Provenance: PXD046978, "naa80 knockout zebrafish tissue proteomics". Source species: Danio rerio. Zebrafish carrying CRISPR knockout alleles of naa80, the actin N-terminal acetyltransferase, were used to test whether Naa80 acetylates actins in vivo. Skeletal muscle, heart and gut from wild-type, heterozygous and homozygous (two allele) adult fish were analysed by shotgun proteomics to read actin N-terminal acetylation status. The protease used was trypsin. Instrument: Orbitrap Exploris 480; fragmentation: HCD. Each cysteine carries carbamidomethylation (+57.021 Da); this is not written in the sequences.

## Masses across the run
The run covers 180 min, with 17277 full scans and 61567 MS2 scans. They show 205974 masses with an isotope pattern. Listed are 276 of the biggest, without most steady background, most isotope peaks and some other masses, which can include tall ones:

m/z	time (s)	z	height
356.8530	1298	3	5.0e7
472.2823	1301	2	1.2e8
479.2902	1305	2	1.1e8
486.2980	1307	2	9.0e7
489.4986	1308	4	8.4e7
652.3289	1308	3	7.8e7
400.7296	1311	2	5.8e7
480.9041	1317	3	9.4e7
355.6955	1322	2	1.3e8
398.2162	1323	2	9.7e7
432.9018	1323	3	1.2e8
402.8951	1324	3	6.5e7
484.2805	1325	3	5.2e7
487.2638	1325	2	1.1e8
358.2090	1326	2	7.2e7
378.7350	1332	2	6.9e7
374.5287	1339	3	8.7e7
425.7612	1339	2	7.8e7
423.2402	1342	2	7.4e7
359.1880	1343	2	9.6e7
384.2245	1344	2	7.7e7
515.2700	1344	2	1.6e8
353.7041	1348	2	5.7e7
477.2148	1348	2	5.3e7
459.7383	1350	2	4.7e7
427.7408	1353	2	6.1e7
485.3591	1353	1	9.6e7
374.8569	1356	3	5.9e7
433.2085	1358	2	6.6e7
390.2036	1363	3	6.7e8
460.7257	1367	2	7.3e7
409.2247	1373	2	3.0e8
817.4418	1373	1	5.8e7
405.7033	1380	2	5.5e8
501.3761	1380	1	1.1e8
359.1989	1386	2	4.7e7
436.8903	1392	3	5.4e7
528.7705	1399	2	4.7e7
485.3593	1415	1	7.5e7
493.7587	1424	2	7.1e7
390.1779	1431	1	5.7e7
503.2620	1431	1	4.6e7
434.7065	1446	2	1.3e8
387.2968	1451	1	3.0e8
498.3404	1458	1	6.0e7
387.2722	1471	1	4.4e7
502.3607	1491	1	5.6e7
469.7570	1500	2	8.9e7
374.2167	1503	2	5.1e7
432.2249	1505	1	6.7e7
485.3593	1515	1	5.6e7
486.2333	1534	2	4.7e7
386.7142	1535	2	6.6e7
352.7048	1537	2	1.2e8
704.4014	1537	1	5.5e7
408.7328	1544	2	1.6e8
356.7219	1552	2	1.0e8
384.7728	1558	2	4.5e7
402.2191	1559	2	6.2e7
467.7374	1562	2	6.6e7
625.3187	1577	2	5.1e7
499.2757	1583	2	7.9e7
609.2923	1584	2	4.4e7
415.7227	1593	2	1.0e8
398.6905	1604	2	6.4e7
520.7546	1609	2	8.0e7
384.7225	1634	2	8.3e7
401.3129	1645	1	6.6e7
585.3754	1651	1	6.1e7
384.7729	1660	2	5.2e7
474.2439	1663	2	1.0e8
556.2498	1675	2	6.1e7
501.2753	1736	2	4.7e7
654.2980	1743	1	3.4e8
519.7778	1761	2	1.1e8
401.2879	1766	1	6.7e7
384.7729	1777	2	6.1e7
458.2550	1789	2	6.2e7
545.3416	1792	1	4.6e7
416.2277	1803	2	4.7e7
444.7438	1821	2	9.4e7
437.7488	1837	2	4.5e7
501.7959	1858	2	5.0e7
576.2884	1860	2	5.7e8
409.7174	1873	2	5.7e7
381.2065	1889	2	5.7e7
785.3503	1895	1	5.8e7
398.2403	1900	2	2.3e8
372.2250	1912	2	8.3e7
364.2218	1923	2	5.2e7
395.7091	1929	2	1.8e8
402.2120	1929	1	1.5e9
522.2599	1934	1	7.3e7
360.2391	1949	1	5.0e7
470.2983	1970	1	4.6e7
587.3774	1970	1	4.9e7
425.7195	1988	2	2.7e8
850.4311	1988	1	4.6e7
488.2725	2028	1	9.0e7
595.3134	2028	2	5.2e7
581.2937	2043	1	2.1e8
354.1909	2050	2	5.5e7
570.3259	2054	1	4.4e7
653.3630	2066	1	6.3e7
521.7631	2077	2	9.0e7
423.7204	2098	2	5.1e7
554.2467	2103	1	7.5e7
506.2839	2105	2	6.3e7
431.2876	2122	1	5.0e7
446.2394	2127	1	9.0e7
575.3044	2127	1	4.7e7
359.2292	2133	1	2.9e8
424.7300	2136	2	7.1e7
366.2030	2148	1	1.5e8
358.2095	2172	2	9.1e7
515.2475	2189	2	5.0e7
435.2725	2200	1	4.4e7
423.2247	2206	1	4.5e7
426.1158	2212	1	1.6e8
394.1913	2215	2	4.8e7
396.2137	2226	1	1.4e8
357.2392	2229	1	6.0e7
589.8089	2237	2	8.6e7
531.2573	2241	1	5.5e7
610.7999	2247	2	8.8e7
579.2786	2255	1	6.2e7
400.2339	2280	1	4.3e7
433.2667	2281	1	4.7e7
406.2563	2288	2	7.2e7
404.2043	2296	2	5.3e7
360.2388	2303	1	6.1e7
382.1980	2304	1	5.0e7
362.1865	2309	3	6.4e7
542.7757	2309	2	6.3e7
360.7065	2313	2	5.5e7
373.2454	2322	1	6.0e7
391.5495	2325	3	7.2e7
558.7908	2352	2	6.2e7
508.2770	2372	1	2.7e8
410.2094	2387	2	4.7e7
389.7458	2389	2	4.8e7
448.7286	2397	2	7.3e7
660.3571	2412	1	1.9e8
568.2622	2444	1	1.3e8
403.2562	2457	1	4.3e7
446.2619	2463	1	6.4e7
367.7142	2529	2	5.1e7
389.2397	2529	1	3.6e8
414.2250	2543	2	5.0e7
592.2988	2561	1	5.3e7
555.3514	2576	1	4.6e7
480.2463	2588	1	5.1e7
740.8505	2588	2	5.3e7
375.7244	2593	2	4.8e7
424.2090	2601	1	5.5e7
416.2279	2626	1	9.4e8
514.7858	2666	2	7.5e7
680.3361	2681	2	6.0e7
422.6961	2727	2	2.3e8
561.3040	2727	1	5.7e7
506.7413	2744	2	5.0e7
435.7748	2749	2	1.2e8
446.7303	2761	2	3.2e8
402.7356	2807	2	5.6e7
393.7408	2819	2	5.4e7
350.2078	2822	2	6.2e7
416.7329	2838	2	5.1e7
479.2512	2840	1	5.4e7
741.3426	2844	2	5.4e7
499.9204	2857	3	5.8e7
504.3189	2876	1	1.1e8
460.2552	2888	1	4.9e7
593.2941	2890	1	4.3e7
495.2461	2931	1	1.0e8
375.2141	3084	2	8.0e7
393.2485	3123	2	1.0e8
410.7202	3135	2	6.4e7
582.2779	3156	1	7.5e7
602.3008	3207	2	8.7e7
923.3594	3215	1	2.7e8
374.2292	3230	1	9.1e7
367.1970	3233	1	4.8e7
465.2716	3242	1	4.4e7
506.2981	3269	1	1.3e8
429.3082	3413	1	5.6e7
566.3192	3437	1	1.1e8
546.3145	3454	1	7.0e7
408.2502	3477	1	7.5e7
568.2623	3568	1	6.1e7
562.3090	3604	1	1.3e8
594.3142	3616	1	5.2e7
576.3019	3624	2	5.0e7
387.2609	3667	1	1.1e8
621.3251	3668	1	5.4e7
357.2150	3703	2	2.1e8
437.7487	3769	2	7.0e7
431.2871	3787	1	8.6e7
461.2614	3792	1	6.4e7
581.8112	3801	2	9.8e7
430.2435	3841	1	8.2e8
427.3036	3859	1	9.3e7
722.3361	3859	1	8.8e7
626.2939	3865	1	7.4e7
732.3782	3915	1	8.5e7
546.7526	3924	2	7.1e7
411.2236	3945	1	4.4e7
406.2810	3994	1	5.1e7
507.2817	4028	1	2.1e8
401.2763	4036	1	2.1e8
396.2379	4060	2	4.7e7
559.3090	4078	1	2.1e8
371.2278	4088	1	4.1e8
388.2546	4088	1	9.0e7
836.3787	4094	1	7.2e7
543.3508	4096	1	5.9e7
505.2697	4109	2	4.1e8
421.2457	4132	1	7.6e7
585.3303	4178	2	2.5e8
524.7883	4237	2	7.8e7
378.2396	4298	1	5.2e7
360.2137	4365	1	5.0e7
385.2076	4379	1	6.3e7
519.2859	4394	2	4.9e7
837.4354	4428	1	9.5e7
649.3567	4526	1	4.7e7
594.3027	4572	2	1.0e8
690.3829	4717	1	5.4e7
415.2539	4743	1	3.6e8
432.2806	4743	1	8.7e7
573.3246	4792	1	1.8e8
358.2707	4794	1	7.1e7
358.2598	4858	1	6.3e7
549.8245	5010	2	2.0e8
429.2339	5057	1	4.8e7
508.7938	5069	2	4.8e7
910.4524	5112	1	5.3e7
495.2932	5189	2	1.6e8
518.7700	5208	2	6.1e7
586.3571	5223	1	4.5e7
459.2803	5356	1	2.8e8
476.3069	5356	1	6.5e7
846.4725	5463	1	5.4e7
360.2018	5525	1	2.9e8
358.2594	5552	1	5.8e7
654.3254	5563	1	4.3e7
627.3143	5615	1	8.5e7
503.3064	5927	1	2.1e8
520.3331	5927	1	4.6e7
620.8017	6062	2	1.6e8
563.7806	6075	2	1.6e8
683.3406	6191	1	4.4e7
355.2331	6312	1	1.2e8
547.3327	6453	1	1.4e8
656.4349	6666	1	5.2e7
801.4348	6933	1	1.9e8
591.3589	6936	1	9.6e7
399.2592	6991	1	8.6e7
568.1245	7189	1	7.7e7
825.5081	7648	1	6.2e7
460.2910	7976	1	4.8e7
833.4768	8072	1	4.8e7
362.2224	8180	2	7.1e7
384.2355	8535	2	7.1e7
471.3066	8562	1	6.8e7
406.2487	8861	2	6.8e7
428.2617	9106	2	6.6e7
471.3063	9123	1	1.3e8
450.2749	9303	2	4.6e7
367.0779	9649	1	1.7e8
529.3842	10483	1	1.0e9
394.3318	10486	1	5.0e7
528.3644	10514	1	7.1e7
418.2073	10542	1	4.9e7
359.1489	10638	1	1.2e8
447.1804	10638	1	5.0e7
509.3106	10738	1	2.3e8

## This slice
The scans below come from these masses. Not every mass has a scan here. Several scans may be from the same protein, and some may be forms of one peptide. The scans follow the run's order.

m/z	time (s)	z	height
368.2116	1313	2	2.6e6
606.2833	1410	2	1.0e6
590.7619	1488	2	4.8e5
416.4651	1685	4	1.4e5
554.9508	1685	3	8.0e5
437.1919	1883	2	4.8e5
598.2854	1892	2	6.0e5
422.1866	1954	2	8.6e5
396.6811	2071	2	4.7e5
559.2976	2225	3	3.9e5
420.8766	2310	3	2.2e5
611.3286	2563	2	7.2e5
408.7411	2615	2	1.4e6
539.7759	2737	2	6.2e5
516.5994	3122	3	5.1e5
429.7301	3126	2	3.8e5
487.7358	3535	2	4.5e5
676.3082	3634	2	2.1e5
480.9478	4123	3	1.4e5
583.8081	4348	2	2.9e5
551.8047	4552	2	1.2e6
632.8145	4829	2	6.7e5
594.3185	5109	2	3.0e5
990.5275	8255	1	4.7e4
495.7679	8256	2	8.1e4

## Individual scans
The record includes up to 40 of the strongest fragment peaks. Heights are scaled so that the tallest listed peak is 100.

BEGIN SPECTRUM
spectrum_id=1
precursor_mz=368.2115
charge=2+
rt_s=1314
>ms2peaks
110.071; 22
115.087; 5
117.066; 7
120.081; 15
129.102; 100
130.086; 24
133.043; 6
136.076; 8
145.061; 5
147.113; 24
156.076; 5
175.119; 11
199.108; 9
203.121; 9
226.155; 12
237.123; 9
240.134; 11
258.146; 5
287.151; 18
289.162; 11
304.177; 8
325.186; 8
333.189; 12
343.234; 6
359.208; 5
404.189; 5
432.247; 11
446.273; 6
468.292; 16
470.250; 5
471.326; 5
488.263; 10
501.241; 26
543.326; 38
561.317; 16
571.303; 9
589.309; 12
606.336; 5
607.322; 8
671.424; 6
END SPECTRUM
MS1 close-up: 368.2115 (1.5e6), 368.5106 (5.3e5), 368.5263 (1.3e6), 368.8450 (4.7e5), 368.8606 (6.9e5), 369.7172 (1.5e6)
Labelled peaks: none
Top hit: no reliable match

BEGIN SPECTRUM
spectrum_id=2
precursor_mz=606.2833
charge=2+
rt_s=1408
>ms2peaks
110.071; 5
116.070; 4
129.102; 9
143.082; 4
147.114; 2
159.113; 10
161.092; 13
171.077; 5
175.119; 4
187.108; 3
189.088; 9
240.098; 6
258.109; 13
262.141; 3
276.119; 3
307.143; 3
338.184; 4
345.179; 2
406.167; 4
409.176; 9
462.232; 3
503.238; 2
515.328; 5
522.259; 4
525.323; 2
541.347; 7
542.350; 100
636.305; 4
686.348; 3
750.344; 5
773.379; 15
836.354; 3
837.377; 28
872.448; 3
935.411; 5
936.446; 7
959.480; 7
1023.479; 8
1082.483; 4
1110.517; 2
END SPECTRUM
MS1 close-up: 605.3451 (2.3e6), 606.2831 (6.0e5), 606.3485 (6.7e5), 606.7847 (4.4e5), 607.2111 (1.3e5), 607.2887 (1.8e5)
Labelled peaks: 147.114 [y1], 262.141 [y2], 409.176 [y3], 522.259 [y4], 636.305 [y5], 750.344 [y6], 837.377 [y7], 936.446 [y8], 1023.479 [y9], 1110.517 [y10], 189.088 [b2], 276.119 [b3], 129.102 [y1-H2O], 345.179 [y3-CH4SO], 686.348 [y6-CH4SO], 773.379 [y7-CH4SO], 872.448 [y8-CH4SO], 959.480 [y9-CH4SO], 503.238 [y9-H2O++], 171.077 [b2-H2O], 258.109 [b3-H2O], 161.092 [a2]
Top hit: TSSVSNNIM(ox)DK
Probability correct: 0.99

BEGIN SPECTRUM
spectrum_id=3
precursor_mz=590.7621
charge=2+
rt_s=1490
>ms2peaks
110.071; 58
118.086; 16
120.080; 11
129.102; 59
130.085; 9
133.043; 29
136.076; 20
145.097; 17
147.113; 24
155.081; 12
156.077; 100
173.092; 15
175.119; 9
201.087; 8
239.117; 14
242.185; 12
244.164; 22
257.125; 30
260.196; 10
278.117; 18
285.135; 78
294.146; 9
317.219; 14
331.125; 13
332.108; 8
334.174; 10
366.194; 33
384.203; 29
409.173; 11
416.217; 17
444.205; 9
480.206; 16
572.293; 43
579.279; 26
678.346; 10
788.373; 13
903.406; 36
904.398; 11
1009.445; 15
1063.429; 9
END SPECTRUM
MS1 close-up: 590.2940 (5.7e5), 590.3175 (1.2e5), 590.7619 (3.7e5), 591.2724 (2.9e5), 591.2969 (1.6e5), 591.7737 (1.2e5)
Labelled peaks: 118.086 [y1], 278.117 [y2], 242.185 [b2], 572.293 [b6], 788.373 [b8], 903.406 [b9], 1063.429 [b10], 133.043 [C(cam) immonium]
Top hit: LKGESGSEDCV
Probability correct: 0.99

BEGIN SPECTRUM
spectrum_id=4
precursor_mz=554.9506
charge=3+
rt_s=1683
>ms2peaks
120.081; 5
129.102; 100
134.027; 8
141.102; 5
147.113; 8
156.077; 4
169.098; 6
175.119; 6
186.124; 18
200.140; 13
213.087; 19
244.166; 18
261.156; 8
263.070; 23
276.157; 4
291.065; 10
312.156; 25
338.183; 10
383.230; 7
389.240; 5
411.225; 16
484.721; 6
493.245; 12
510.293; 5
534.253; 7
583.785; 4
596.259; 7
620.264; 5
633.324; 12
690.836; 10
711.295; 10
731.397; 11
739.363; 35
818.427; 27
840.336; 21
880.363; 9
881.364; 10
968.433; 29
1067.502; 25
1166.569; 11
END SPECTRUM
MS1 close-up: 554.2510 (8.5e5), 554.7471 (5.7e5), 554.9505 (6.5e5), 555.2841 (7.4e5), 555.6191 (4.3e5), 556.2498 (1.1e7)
Labelled peaks: 175.119 [y1], 338.183 [y2], 711.295 [y5], 840.336 [y6], 968.433 [y7], 484.721 [y7++], 1067.502 [y8], 534.253 [y8++], 1166.569 [y9], 583.785 [y9++], 633.324 [y10++], 690.836 [y11++], 739.363 [y12++], 493.245 [y12+++], 186.124 [b2], 169.098 [b2-NH3], 312.156 [int. PDV], 411.225 [int. PDVV], 510.293 [int. PDVVV]
Top hit: GKPDVVVKEDEEYR
Probability correct: 0.99

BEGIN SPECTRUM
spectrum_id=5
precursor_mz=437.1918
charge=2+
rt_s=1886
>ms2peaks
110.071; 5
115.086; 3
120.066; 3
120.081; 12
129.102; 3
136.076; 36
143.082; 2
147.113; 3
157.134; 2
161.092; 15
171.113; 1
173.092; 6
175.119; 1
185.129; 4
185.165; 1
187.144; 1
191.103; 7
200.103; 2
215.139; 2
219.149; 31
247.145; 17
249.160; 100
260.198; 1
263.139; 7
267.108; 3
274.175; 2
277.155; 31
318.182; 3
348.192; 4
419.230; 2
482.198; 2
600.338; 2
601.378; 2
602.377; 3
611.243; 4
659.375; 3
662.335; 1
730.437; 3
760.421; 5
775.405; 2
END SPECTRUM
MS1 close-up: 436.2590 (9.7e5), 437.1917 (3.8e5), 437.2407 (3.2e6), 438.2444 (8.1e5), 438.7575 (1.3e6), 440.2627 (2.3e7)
Labelled peaks: none
Top hit: no peptide assigned

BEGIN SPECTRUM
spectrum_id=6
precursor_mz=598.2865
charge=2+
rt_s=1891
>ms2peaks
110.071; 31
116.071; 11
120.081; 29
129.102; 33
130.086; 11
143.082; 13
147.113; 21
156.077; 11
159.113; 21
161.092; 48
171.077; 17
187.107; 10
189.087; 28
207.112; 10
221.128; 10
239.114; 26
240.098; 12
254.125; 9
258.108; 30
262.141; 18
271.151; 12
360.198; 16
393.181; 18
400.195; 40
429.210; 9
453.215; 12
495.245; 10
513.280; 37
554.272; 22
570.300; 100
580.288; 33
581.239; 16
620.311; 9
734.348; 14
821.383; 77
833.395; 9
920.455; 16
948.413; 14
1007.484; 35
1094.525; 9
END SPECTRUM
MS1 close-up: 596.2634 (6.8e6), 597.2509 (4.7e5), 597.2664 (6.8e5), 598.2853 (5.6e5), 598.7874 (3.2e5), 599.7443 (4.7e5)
Relative to scan 2, this peptide measures about 15.99 Da lighter. Recurring here: that scan's b2, y1 and y2. Moved by the same mass: scan 2's y3 to 393.181, y5 to 620.311, y6 to 734.348, y7 to 821.383, y8 to 920.455.
Labelled peaks: 147.113 [y1], 262.141 [y2], 393.181 [y3], 620.311 [y5], 734.348 [y6], 821.383 [y7], 920.455 [y8], 1007.484 [y9], 1094.525 [y10], 189.087 [b2], 129.102 [y1-H2O], 130.086 [y1-NH3], 495.245 [y9-H2O++], 171.077 [b2-H2O], 258.108 [b3-H2O], 161.092 [a2], 429.210 [int. SNNI]
Top hit: TSSVSNNIMDK
Probability correct: 0.99

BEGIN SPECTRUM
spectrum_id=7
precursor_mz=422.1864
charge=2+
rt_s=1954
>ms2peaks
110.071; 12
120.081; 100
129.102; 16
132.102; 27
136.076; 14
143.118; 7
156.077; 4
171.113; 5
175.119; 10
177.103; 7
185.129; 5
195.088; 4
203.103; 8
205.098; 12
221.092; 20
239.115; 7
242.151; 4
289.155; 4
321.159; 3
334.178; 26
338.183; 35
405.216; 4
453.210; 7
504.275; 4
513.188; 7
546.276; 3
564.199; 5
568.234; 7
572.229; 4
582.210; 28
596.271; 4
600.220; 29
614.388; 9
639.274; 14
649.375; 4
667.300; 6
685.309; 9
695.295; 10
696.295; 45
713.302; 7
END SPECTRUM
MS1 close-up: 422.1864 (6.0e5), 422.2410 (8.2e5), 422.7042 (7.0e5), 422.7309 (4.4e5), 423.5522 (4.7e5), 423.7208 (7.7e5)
Labelled peaks: 175.119 [y1], 338.183 [y2], 453.210 [y3], 568.234 [y4], 639.274 [y5], 696.295 [y6], 205.098 [b2], 321.159 [y2-NH3], 177.103 [a2], 120.081 [F immonium], 136.076 [Y immonium]
Top hit: FGADDYR
Probability correct: 0.99

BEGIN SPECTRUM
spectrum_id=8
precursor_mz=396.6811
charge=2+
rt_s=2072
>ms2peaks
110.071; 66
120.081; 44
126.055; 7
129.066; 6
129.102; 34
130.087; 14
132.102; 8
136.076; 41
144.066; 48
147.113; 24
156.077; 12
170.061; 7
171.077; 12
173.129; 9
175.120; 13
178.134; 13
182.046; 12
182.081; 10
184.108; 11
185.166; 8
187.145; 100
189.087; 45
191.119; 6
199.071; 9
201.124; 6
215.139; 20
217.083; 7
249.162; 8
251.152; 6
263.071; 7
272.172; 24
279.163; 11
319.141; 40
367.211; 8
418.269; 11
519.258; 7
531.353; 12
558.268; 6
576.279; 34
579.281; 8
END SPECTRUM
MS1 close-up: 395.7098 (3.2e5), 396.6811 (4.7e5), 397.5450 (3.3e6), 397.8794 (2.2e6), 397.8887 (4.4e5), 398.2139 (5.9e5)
Labelled peaks: 182.081 [y1], 319.141 [y2], 519.258 [y4], 576.279 [y5], 217.083 [b2], 558.268 [y5-H2O], 199.071 [b2-H2O], 189.087 [a2], 110.071 [H immonium], 136.076 [Y immonium]
Top hit: DTGSIHY
Probability correct: 0.95

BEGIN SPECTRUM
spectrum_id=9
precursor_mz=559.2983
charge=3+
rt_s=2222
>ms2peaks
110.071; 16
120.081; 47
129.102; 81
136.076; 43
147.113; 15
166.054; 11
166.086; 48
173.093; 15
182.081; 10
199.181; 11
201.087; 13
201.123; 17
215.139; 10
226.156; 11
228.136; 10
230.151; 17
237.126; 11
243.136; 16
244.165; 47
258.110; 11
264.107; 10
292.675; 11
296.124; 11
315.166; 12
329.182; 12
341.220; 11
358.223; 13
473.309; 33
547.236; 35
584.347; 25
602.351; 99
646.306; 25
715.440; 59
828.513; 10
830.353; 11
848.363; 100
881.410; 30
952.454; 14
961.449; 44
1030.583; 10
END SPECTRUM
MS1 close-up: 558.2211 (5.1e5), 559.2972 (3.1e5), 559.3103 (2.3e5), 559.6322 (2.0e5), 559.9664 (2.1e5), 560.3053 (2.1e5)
Labelled peaks: 147.113 [y1], 244.165 [y2], 473.309 [y4], 602.351 [y5], 715.440 [y6], 358.223 [y6++], 828.513 [y7], 1030.583 [y9], 166.086 [b3++], 547.236 [b5], 646.306 [b6], 848.363 [b8], 961.449 [b9], 129.102 [y1-H2O], 226.156 [y2-H2O], 584.347 [y5-H2O], 292.675 [y5-H2O++], 201.087 [b4-NH3++], 830.353 [b8-H2O], 215.139 [int. IE-CO], 230.151 [int. TK], 243.136 [int. IE]
Top hit: KSDSEVSDLIETKPK
Probability correct: 0.99

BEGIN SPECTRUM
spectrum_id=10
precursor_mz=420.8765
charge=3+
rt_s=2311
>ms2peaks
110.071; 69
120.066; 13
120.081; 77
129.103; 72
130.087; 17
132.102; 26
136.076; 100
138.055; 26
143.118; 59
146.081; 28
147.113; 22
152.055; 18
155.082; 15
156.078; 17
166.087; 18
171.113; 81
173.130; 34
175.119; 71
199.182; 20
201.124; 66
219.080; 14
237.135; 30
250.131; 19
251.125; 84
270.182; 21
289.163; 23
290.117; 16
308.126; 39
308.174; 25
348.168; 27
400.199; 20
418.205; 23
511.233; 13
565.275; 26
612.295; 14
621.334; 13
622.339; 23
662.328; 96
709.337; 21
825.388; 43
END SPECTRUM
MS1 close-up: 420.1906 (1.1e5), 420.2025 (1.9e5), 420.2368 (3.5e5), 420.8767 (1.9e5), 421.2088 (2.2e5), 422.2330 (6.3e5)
Labelled peaks: 175.119 [y1], 289.163 [y2], 418.205 [y3], 565.275 [y4], 662.328 [y5], 825.388 [y6], 400.199 [y3-H2O], 110.071 [H immonium], 120.081 [F immonium], 136.076 [Y immonium]
Top hit: AQVHYPFENR
Probability correct: 0.99

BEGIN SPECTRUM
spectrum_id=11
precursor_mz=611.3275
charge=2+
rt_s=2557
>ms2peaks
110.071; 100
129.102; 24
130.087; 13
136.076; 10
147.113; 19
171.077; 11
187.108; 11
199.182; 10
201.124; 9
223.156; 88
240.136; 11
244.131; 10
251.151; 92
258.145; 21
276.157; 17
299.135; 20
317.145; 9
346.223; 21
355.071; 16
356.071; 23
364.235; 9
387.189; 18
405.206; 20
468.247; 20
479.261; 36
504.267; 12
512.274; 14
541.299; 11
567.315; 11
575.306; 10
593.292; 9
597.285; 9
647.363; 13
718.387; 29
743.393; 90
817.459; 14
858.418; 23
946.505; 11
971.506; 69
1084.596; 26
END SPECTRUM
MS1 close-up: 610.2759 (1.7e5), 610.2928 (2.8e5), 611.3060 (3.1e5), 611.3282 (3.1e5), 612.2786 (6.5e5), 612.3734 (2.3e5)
Labelled peaks: 147.113 [y1], 276.157 [y2], 504.267 [y4], 575.306 [y5], 743.393 [y7], 858.418 [y8], 971.506 [y9], 1084.596 [y10], 251.151 [b2], 364.235 [b3], 479.261 [b4], 718.387 [b7], 817.459 [b8], 946.505 [b9], 129.102 [y1-H2O], 130.087 [y1-NH3], 258.145 [y2-H2O], 387.189 [y3-H2O], 346.223 [b3-H2O], 223.156 [a2], 240.136 [int. PAA], 468.247 [int. PAAVE], 597.285 [int. PAAVEE], 110.071 [H immonium]
Top hit: HLLDPAAVEEK
Probability correct: 0.99

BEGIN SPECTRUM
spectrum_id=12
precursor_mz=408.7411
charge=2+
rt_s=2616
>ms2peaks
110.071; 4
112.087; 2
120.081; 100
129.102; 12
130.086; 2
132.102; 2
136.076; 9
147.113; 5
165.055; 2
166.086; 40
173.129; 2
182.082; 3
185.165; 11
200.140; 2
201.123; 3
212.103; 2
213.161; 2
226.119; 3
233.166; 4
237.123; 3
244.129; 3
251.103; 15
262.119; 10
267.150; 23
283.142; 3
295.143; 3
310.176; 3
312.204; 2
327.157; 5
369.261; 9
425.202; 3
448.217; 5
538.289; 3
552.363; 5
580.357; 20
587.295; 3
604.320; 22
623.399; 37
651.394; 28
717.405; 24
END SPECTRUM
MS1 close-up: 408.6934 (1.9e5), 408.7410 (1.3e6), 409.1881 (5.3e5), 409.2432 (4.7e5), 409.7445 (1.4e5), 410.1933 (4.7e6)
Labelled peaks: none
Top hit: no confident match

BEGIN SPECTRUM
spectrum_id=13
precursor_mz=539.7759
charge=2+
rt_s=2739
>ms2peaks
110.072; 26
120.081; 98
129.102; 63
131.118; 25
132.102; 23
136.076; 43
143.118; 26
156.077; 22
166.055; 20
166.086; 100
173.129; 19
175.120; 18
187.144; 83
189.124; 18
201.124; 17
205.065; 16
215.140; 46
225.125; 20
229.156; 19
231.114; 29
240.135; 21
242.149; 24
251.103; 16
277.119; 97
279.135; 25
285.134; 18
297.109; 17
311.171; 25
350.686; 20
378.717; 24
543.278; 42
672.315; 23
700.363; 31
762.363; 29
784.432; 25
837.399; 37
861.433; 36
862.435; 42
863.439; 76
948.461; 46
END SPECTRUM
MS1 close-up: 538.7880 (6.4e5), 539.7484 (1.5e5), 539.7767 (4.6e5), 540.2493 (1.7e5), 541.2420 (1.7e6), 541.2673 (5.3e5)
Labelled peaks: 166.086 [y1], 837.399 [y7], 242.149 [b2], 784.432 [b7], 277.119 [y2-H2O], 225.125 [b2-NH3], 120.081 [F immonium]
Top hit: LQKEEGVEF
Probability correct: 0.55

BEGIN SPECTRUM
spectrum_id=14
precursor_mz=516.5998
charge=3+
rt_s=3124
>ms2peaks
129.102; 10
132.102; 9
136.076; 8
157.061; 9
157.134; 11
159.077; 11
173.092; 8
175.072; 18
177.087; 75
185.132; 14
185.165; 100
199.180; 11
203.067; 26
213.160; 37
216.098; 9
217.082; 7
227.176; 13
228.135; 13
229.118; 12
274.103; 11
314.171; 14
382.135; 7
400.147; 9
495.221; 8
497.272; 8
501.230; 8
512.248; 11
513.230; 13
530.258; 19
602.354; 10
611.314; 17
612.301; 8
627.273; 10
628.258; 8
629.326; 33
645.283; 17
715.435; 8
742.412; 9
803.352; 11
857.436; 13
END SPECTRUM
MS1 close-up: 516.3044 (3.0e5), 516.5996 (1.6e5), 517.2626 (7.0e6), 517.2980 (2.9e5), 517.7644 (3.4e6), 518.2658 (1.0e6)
Labelled peaks: 602.354 [y5], 715.435 [y6], 203.067 [b2], 129.102 [y1-H2O], 175.072 [a2]
Top hit: SDSEVSDLIETKPK
Probability correct: 0.60

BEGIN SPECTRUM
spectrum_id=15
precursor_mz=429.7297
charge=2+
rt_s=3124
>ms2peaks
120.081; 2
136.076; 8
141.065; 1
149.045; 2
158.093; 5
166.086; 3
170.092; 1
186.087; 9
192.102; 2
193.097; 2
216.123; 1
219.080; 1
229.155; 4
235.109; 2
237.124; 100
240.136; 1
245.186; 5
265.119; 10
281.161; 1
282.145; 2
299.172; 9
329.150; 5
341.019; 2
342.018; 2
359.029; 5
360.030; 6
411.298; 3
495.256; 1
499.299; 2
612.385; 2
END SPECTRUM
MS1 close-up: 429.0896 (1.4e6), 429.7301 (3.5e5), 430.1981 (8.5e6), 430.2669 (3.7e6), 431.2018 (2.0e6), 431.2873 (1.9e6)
Labelled peaks: 499.299 [y4], 612.385 [y5], 158.093 [y1-NH3], 219.080 [a2]
Top hit: DMILNPR
Probability correct: 0.60

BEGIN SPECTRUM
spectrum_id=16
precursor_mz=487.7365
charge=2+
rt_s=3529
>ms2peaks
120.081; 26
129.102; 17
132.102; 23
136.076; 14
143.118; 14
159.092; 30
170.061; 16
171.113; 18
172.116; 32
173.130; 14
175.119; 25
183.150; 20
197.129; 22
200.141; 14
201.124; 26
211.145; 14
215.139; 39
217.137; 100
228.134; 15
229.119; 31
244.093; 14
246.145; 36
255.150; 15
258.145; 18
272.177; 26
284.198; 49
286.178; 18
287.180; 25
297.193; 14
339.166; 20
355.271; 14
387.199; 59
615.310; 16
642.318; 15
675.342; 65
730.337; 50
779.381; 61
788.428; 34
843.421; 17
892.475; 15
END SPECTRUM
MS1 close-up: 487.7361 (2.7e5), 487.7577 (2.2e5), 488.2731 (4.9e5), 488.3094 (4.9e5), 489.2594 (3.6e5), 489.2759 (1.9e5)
Labelled peaks: 175.119 [y1], 387.199 [y3], 615.310 [y5], 730.337 [y6], 843.421 [y7], 217.137 [a2]
Top hit: MLDIDPDR
Probability correct: 0.90

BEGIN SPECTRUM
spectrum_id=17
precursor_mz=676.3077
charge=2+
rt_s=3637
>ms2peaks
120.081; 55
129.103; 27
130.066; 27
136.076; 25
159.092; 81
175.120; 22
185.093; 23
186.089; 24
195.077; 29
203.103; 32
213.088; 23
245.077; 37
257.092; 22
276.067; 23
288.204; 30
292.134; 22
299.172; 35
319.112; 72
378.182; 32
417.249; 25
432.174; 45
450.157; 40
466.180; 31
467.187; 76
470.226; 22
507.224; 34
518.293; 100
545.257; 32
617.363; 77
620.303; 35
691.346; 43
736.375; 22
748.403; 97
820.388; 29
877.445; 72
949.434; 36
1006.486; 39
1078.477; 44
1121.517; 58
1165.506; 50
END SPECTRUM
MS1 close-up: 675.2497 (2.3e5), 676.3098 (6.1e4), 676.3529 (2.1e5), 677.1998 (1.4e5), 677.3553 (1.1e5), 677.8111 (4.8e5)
Labelled peaks: 175.120 [y1], 288.204 [y2], 417.249 [y3], 518.293 [y4], 617.363 [y5], 748.403 [y6], 877.445 [y7], 1006.486 [y8], 1121.517 [y9], 213.088 [b2-H2O], 203.103 [a2]
Top hit: ETDEEMVTEIR
Probability correct: 0.99

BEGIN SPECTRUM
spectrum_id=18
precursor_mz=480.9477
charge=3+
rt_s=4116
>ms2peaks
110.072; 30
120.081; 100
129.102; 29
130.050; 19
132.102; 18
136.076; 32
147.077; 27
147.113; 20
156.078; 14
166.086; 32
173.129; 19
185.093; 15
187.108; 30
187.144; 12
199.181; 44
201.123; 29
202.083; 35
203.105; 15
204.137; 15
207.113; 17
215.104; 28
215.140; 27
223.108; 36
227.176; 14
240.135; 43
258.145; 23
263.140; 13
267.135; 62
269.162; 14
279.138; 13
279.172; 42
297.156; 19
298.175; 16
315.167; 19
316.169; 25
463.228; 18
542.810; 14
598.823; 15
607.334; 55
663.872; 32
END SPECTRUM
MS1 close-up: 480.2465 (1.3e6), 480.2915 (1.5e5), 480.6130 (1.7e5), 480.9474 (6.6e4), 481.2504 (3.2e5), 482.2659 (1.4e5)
Labelled peaks: 147.113 [y1], 204.137 [y2], 542.810 [y10++], 607.334 [y11++], 663.872 [y12++], 227.176 [b2], 129.102 [y1-H2O], 187.108 [y2-NH3], 598.823 [y11-NH3++], 199.181 [a2]
Top hit: ILELLRPDANTGK picked at isotope +1
Probability correct: 0.85

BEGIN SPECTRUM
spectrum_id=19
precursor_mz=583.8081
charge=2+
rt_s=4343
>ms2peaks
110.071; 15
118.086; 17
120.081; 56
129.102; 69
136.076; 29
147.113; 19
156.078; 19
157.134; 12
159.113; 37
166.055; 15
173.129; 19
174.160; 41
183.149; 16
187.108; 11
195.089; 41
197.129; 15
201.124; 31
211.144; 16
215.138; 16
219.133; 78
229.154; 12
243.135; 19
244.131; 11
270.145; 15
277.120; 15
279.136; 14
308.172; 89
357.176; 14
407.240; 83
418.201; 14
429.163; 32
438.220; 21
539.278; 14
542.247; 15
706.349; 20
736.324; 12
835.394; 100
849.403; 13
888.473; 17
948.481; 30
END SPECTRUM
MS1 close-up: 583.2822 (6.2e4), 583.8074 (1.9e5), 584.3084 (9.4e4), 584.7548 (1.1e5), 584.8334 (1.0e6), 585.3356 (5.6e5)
Labelled peaks: 118.086 [y1], 219.133 [y2], 195.089 [b2], 308.172 [b3], 407.240 [b4], 706.349 [b7], 835.394 [b8], 418.201 [b8++], 948.481 [b9], 201.124 [y2-H2O], 197.129 [int. VP], 215.138 [int. IT], 243.135 [int. EI], 429.163 [int. PSDE], 542.247 [int. PSDEI], 110.071 [H immonium]
Top hit: GHLVPSDEITV
Probability correct: 0.99

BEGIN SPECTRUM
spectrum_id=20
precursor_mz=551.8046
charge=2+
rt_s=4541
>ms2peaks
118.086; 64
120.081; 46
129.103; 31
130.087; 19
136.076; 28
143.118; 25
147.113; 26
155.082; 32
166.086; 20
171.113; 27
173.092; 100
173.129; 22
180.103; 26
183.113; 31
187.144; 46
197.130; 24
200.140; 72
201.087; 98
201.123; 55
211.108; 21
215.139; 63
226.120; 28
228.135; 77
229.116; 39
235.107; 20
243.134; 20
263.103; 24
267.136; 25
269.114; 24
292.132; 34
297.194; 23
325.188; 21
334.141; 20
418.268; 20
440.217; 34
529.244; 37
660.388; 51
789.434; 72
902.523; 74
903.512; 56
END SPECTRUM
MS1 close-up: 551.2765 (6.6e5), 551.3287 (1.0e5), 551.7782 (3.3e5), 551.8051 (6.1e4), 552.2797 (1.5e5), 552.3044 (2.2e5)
Labelled peaks: 147.113 [y1], 418.268 [y4], 660.388 [y6], 789.434 [y7], 902.523 [y8], 201.087 [b2], 129.103 [y1-H2O], 130.087 [y1-NH3], 173.092 [a2]
Top hit: AELEELTGIK
Probability correct: 0.99

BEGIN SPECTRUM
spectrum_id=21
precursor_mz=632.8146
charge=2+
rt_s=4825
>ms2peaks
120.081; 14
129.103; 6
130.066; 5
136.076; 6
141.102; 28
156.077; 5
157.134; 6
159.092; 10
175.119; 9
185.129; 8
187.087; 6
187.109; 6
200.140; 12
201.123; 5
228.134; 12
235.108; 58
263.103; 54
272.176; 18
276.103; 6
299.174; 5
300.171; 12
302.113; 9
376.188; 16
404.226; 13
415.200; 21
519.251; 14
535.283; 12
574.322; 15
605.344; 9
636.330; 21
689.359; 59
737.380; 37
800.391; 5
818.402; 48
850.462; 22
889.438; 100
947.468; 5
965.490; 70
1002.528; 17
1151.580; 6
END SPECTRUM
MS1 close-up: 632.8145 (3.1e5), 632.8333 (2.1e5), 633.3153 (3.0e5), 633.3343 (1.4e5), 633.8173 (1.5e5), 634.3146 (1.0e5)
Labelled peaks: 175.119 [y1], 404.226 [y3], 519.251 [y4], 689.359 [y6], 818.402 [y7], 889.438 [y8], 1002.528 [y9], 263.103 [b2], 376.188 [b3], 800.391 [y7-H2O], 235.108 [a2], 157.134 [int. IA-CO], 185.129 [int. IA], 120.081 [F immonium]
Top hit: DFIAEGIDQTR
Probability correct: 0.99

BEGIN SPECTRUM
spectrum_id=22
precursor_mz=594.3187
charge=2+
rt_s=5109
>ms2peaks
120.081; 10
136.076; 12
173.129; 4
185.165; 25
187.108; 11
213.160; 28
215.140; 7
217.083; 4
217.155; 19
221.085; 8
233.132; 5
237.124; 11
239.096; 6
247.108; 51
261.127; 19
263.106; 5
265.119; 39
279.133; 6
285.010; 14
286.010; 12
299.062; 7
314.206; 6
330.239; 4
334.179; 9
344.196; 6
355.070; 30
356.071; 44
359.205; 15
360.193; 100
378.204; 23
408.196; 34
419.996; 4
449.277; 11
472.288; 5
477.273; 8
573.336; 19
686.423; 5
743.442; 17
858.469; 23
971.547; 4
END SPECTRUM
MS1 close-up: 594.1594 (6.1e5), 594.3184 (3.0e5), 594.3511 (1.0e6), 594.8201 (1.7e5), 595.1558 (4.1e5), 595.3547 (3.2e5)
Labelled peaks: 359.205 [y3], 472.288 [y4], 573.336 [y5], 686.423 [y6], 743.442 [y7], 858.469 [y8], 971.547 [y9], 217.083 [b2], 477.273 [y9-H2O++]
Top hit: ESIDGLTIPSR
Probability correct: 0.90

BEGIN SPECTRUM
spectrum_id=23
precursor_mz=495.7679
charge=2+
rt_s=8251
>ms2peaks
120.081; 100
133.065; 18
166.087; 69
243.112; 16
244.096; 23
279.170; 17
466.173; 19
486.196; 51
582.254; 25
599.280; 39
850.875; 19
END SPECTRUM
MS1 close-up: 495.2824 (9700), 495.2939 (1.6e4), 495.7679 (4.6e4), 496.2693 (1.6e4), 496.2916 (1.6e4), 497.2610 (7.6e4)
Labelled peaks: 166.087 [y1], 279.170 [y2], 244.096 [b2], 486.196 [b4], 599.280 [b5], 582.254 [b5-NH3], 120.081 [F immonium]
Top hit: NENQLIIF
Probability correct: 0.99

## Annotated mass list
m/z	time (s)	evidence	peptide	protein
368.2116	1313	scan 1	not assigned	-
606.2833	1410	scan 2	TSSVSNNIM(ox)DK	iars1
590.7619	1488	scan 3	LKGESGSEDCV	iars1
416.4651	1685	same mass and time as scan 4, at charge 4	GKPDVVVKEDEEYR	acat1
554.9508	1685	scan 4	GKPDVVVKEDEEYR	acat1
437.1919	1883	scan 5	not assigned	-
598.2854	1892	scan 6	TSSVSNNIMDK	iars1
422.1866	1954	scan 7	FGADDYR	iars1
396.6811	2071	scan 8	DTGSIHY	iars1
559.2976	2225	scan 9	KSDSEVSDLIETKPK	slc5a8
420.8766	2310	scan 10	AQVHYPFENR	iars1
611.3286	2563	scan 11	HLLDPAAVEEK	iars1
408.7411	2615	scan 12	not assigned	-
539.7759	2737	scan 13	LQKEEGVEF (uncertain)	iars1, if the peptide is right
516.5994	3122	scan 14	SDSEVSDLIETKPK (uncertain)	slc5a8, if the peptide is right
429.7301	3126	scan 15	DMILNPR (uncertain)	sf3b3, if the peptide is right
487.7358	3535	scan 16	MLDIDPDR	acat1
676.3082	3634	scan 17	ETDEEMVTEIR	sf3b3
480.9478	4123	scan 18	ILELLRPDANTGK picked at isotope +1	sf3b3
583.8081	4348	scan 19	GHLVPSDEITV	iars1
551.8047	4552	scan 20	AELEELTGIK	iars1
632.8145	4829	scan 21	DFIAEGIDQTR	iars1
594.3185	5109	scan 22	ESIDGLTIPSR	iars1
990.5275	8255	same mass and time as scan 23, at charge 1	NENQLIIF	sf3b3
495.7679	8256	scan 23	NENQLIIF	sf3b3

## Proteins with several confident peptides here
- Scans 2, 3, 6, 7, 8, 10, 11, 19, 20, 21 and 22: 10 peptides of Isoleucine--tRNA ligase, cytoplasmic (iars1, A0A8N7UZX0). These scans cover residues 328-334, 485-494, 501-511, 536-545, 555-565, 684-694, 742-752, 786-803 and 1001-1011 of its 1271 residues. Scan 13 may belong here too.
- Scans 4 and 16: 2 peptides of Acetyl-CoA acetyltransferase, mitochondrial (acat1, Q6AZA0). These scans cover residues 237-250 and 359-366 of its 420 residues.
- Scans 17, 18 and 23: 3 peptides of Splicing factor 3B subunit 3 (sf3b3, Q1LVE8). These scans cover residues 37-49, 316-326 and 1017-1024 of its 1217 residues. Scan 15 may belong here too.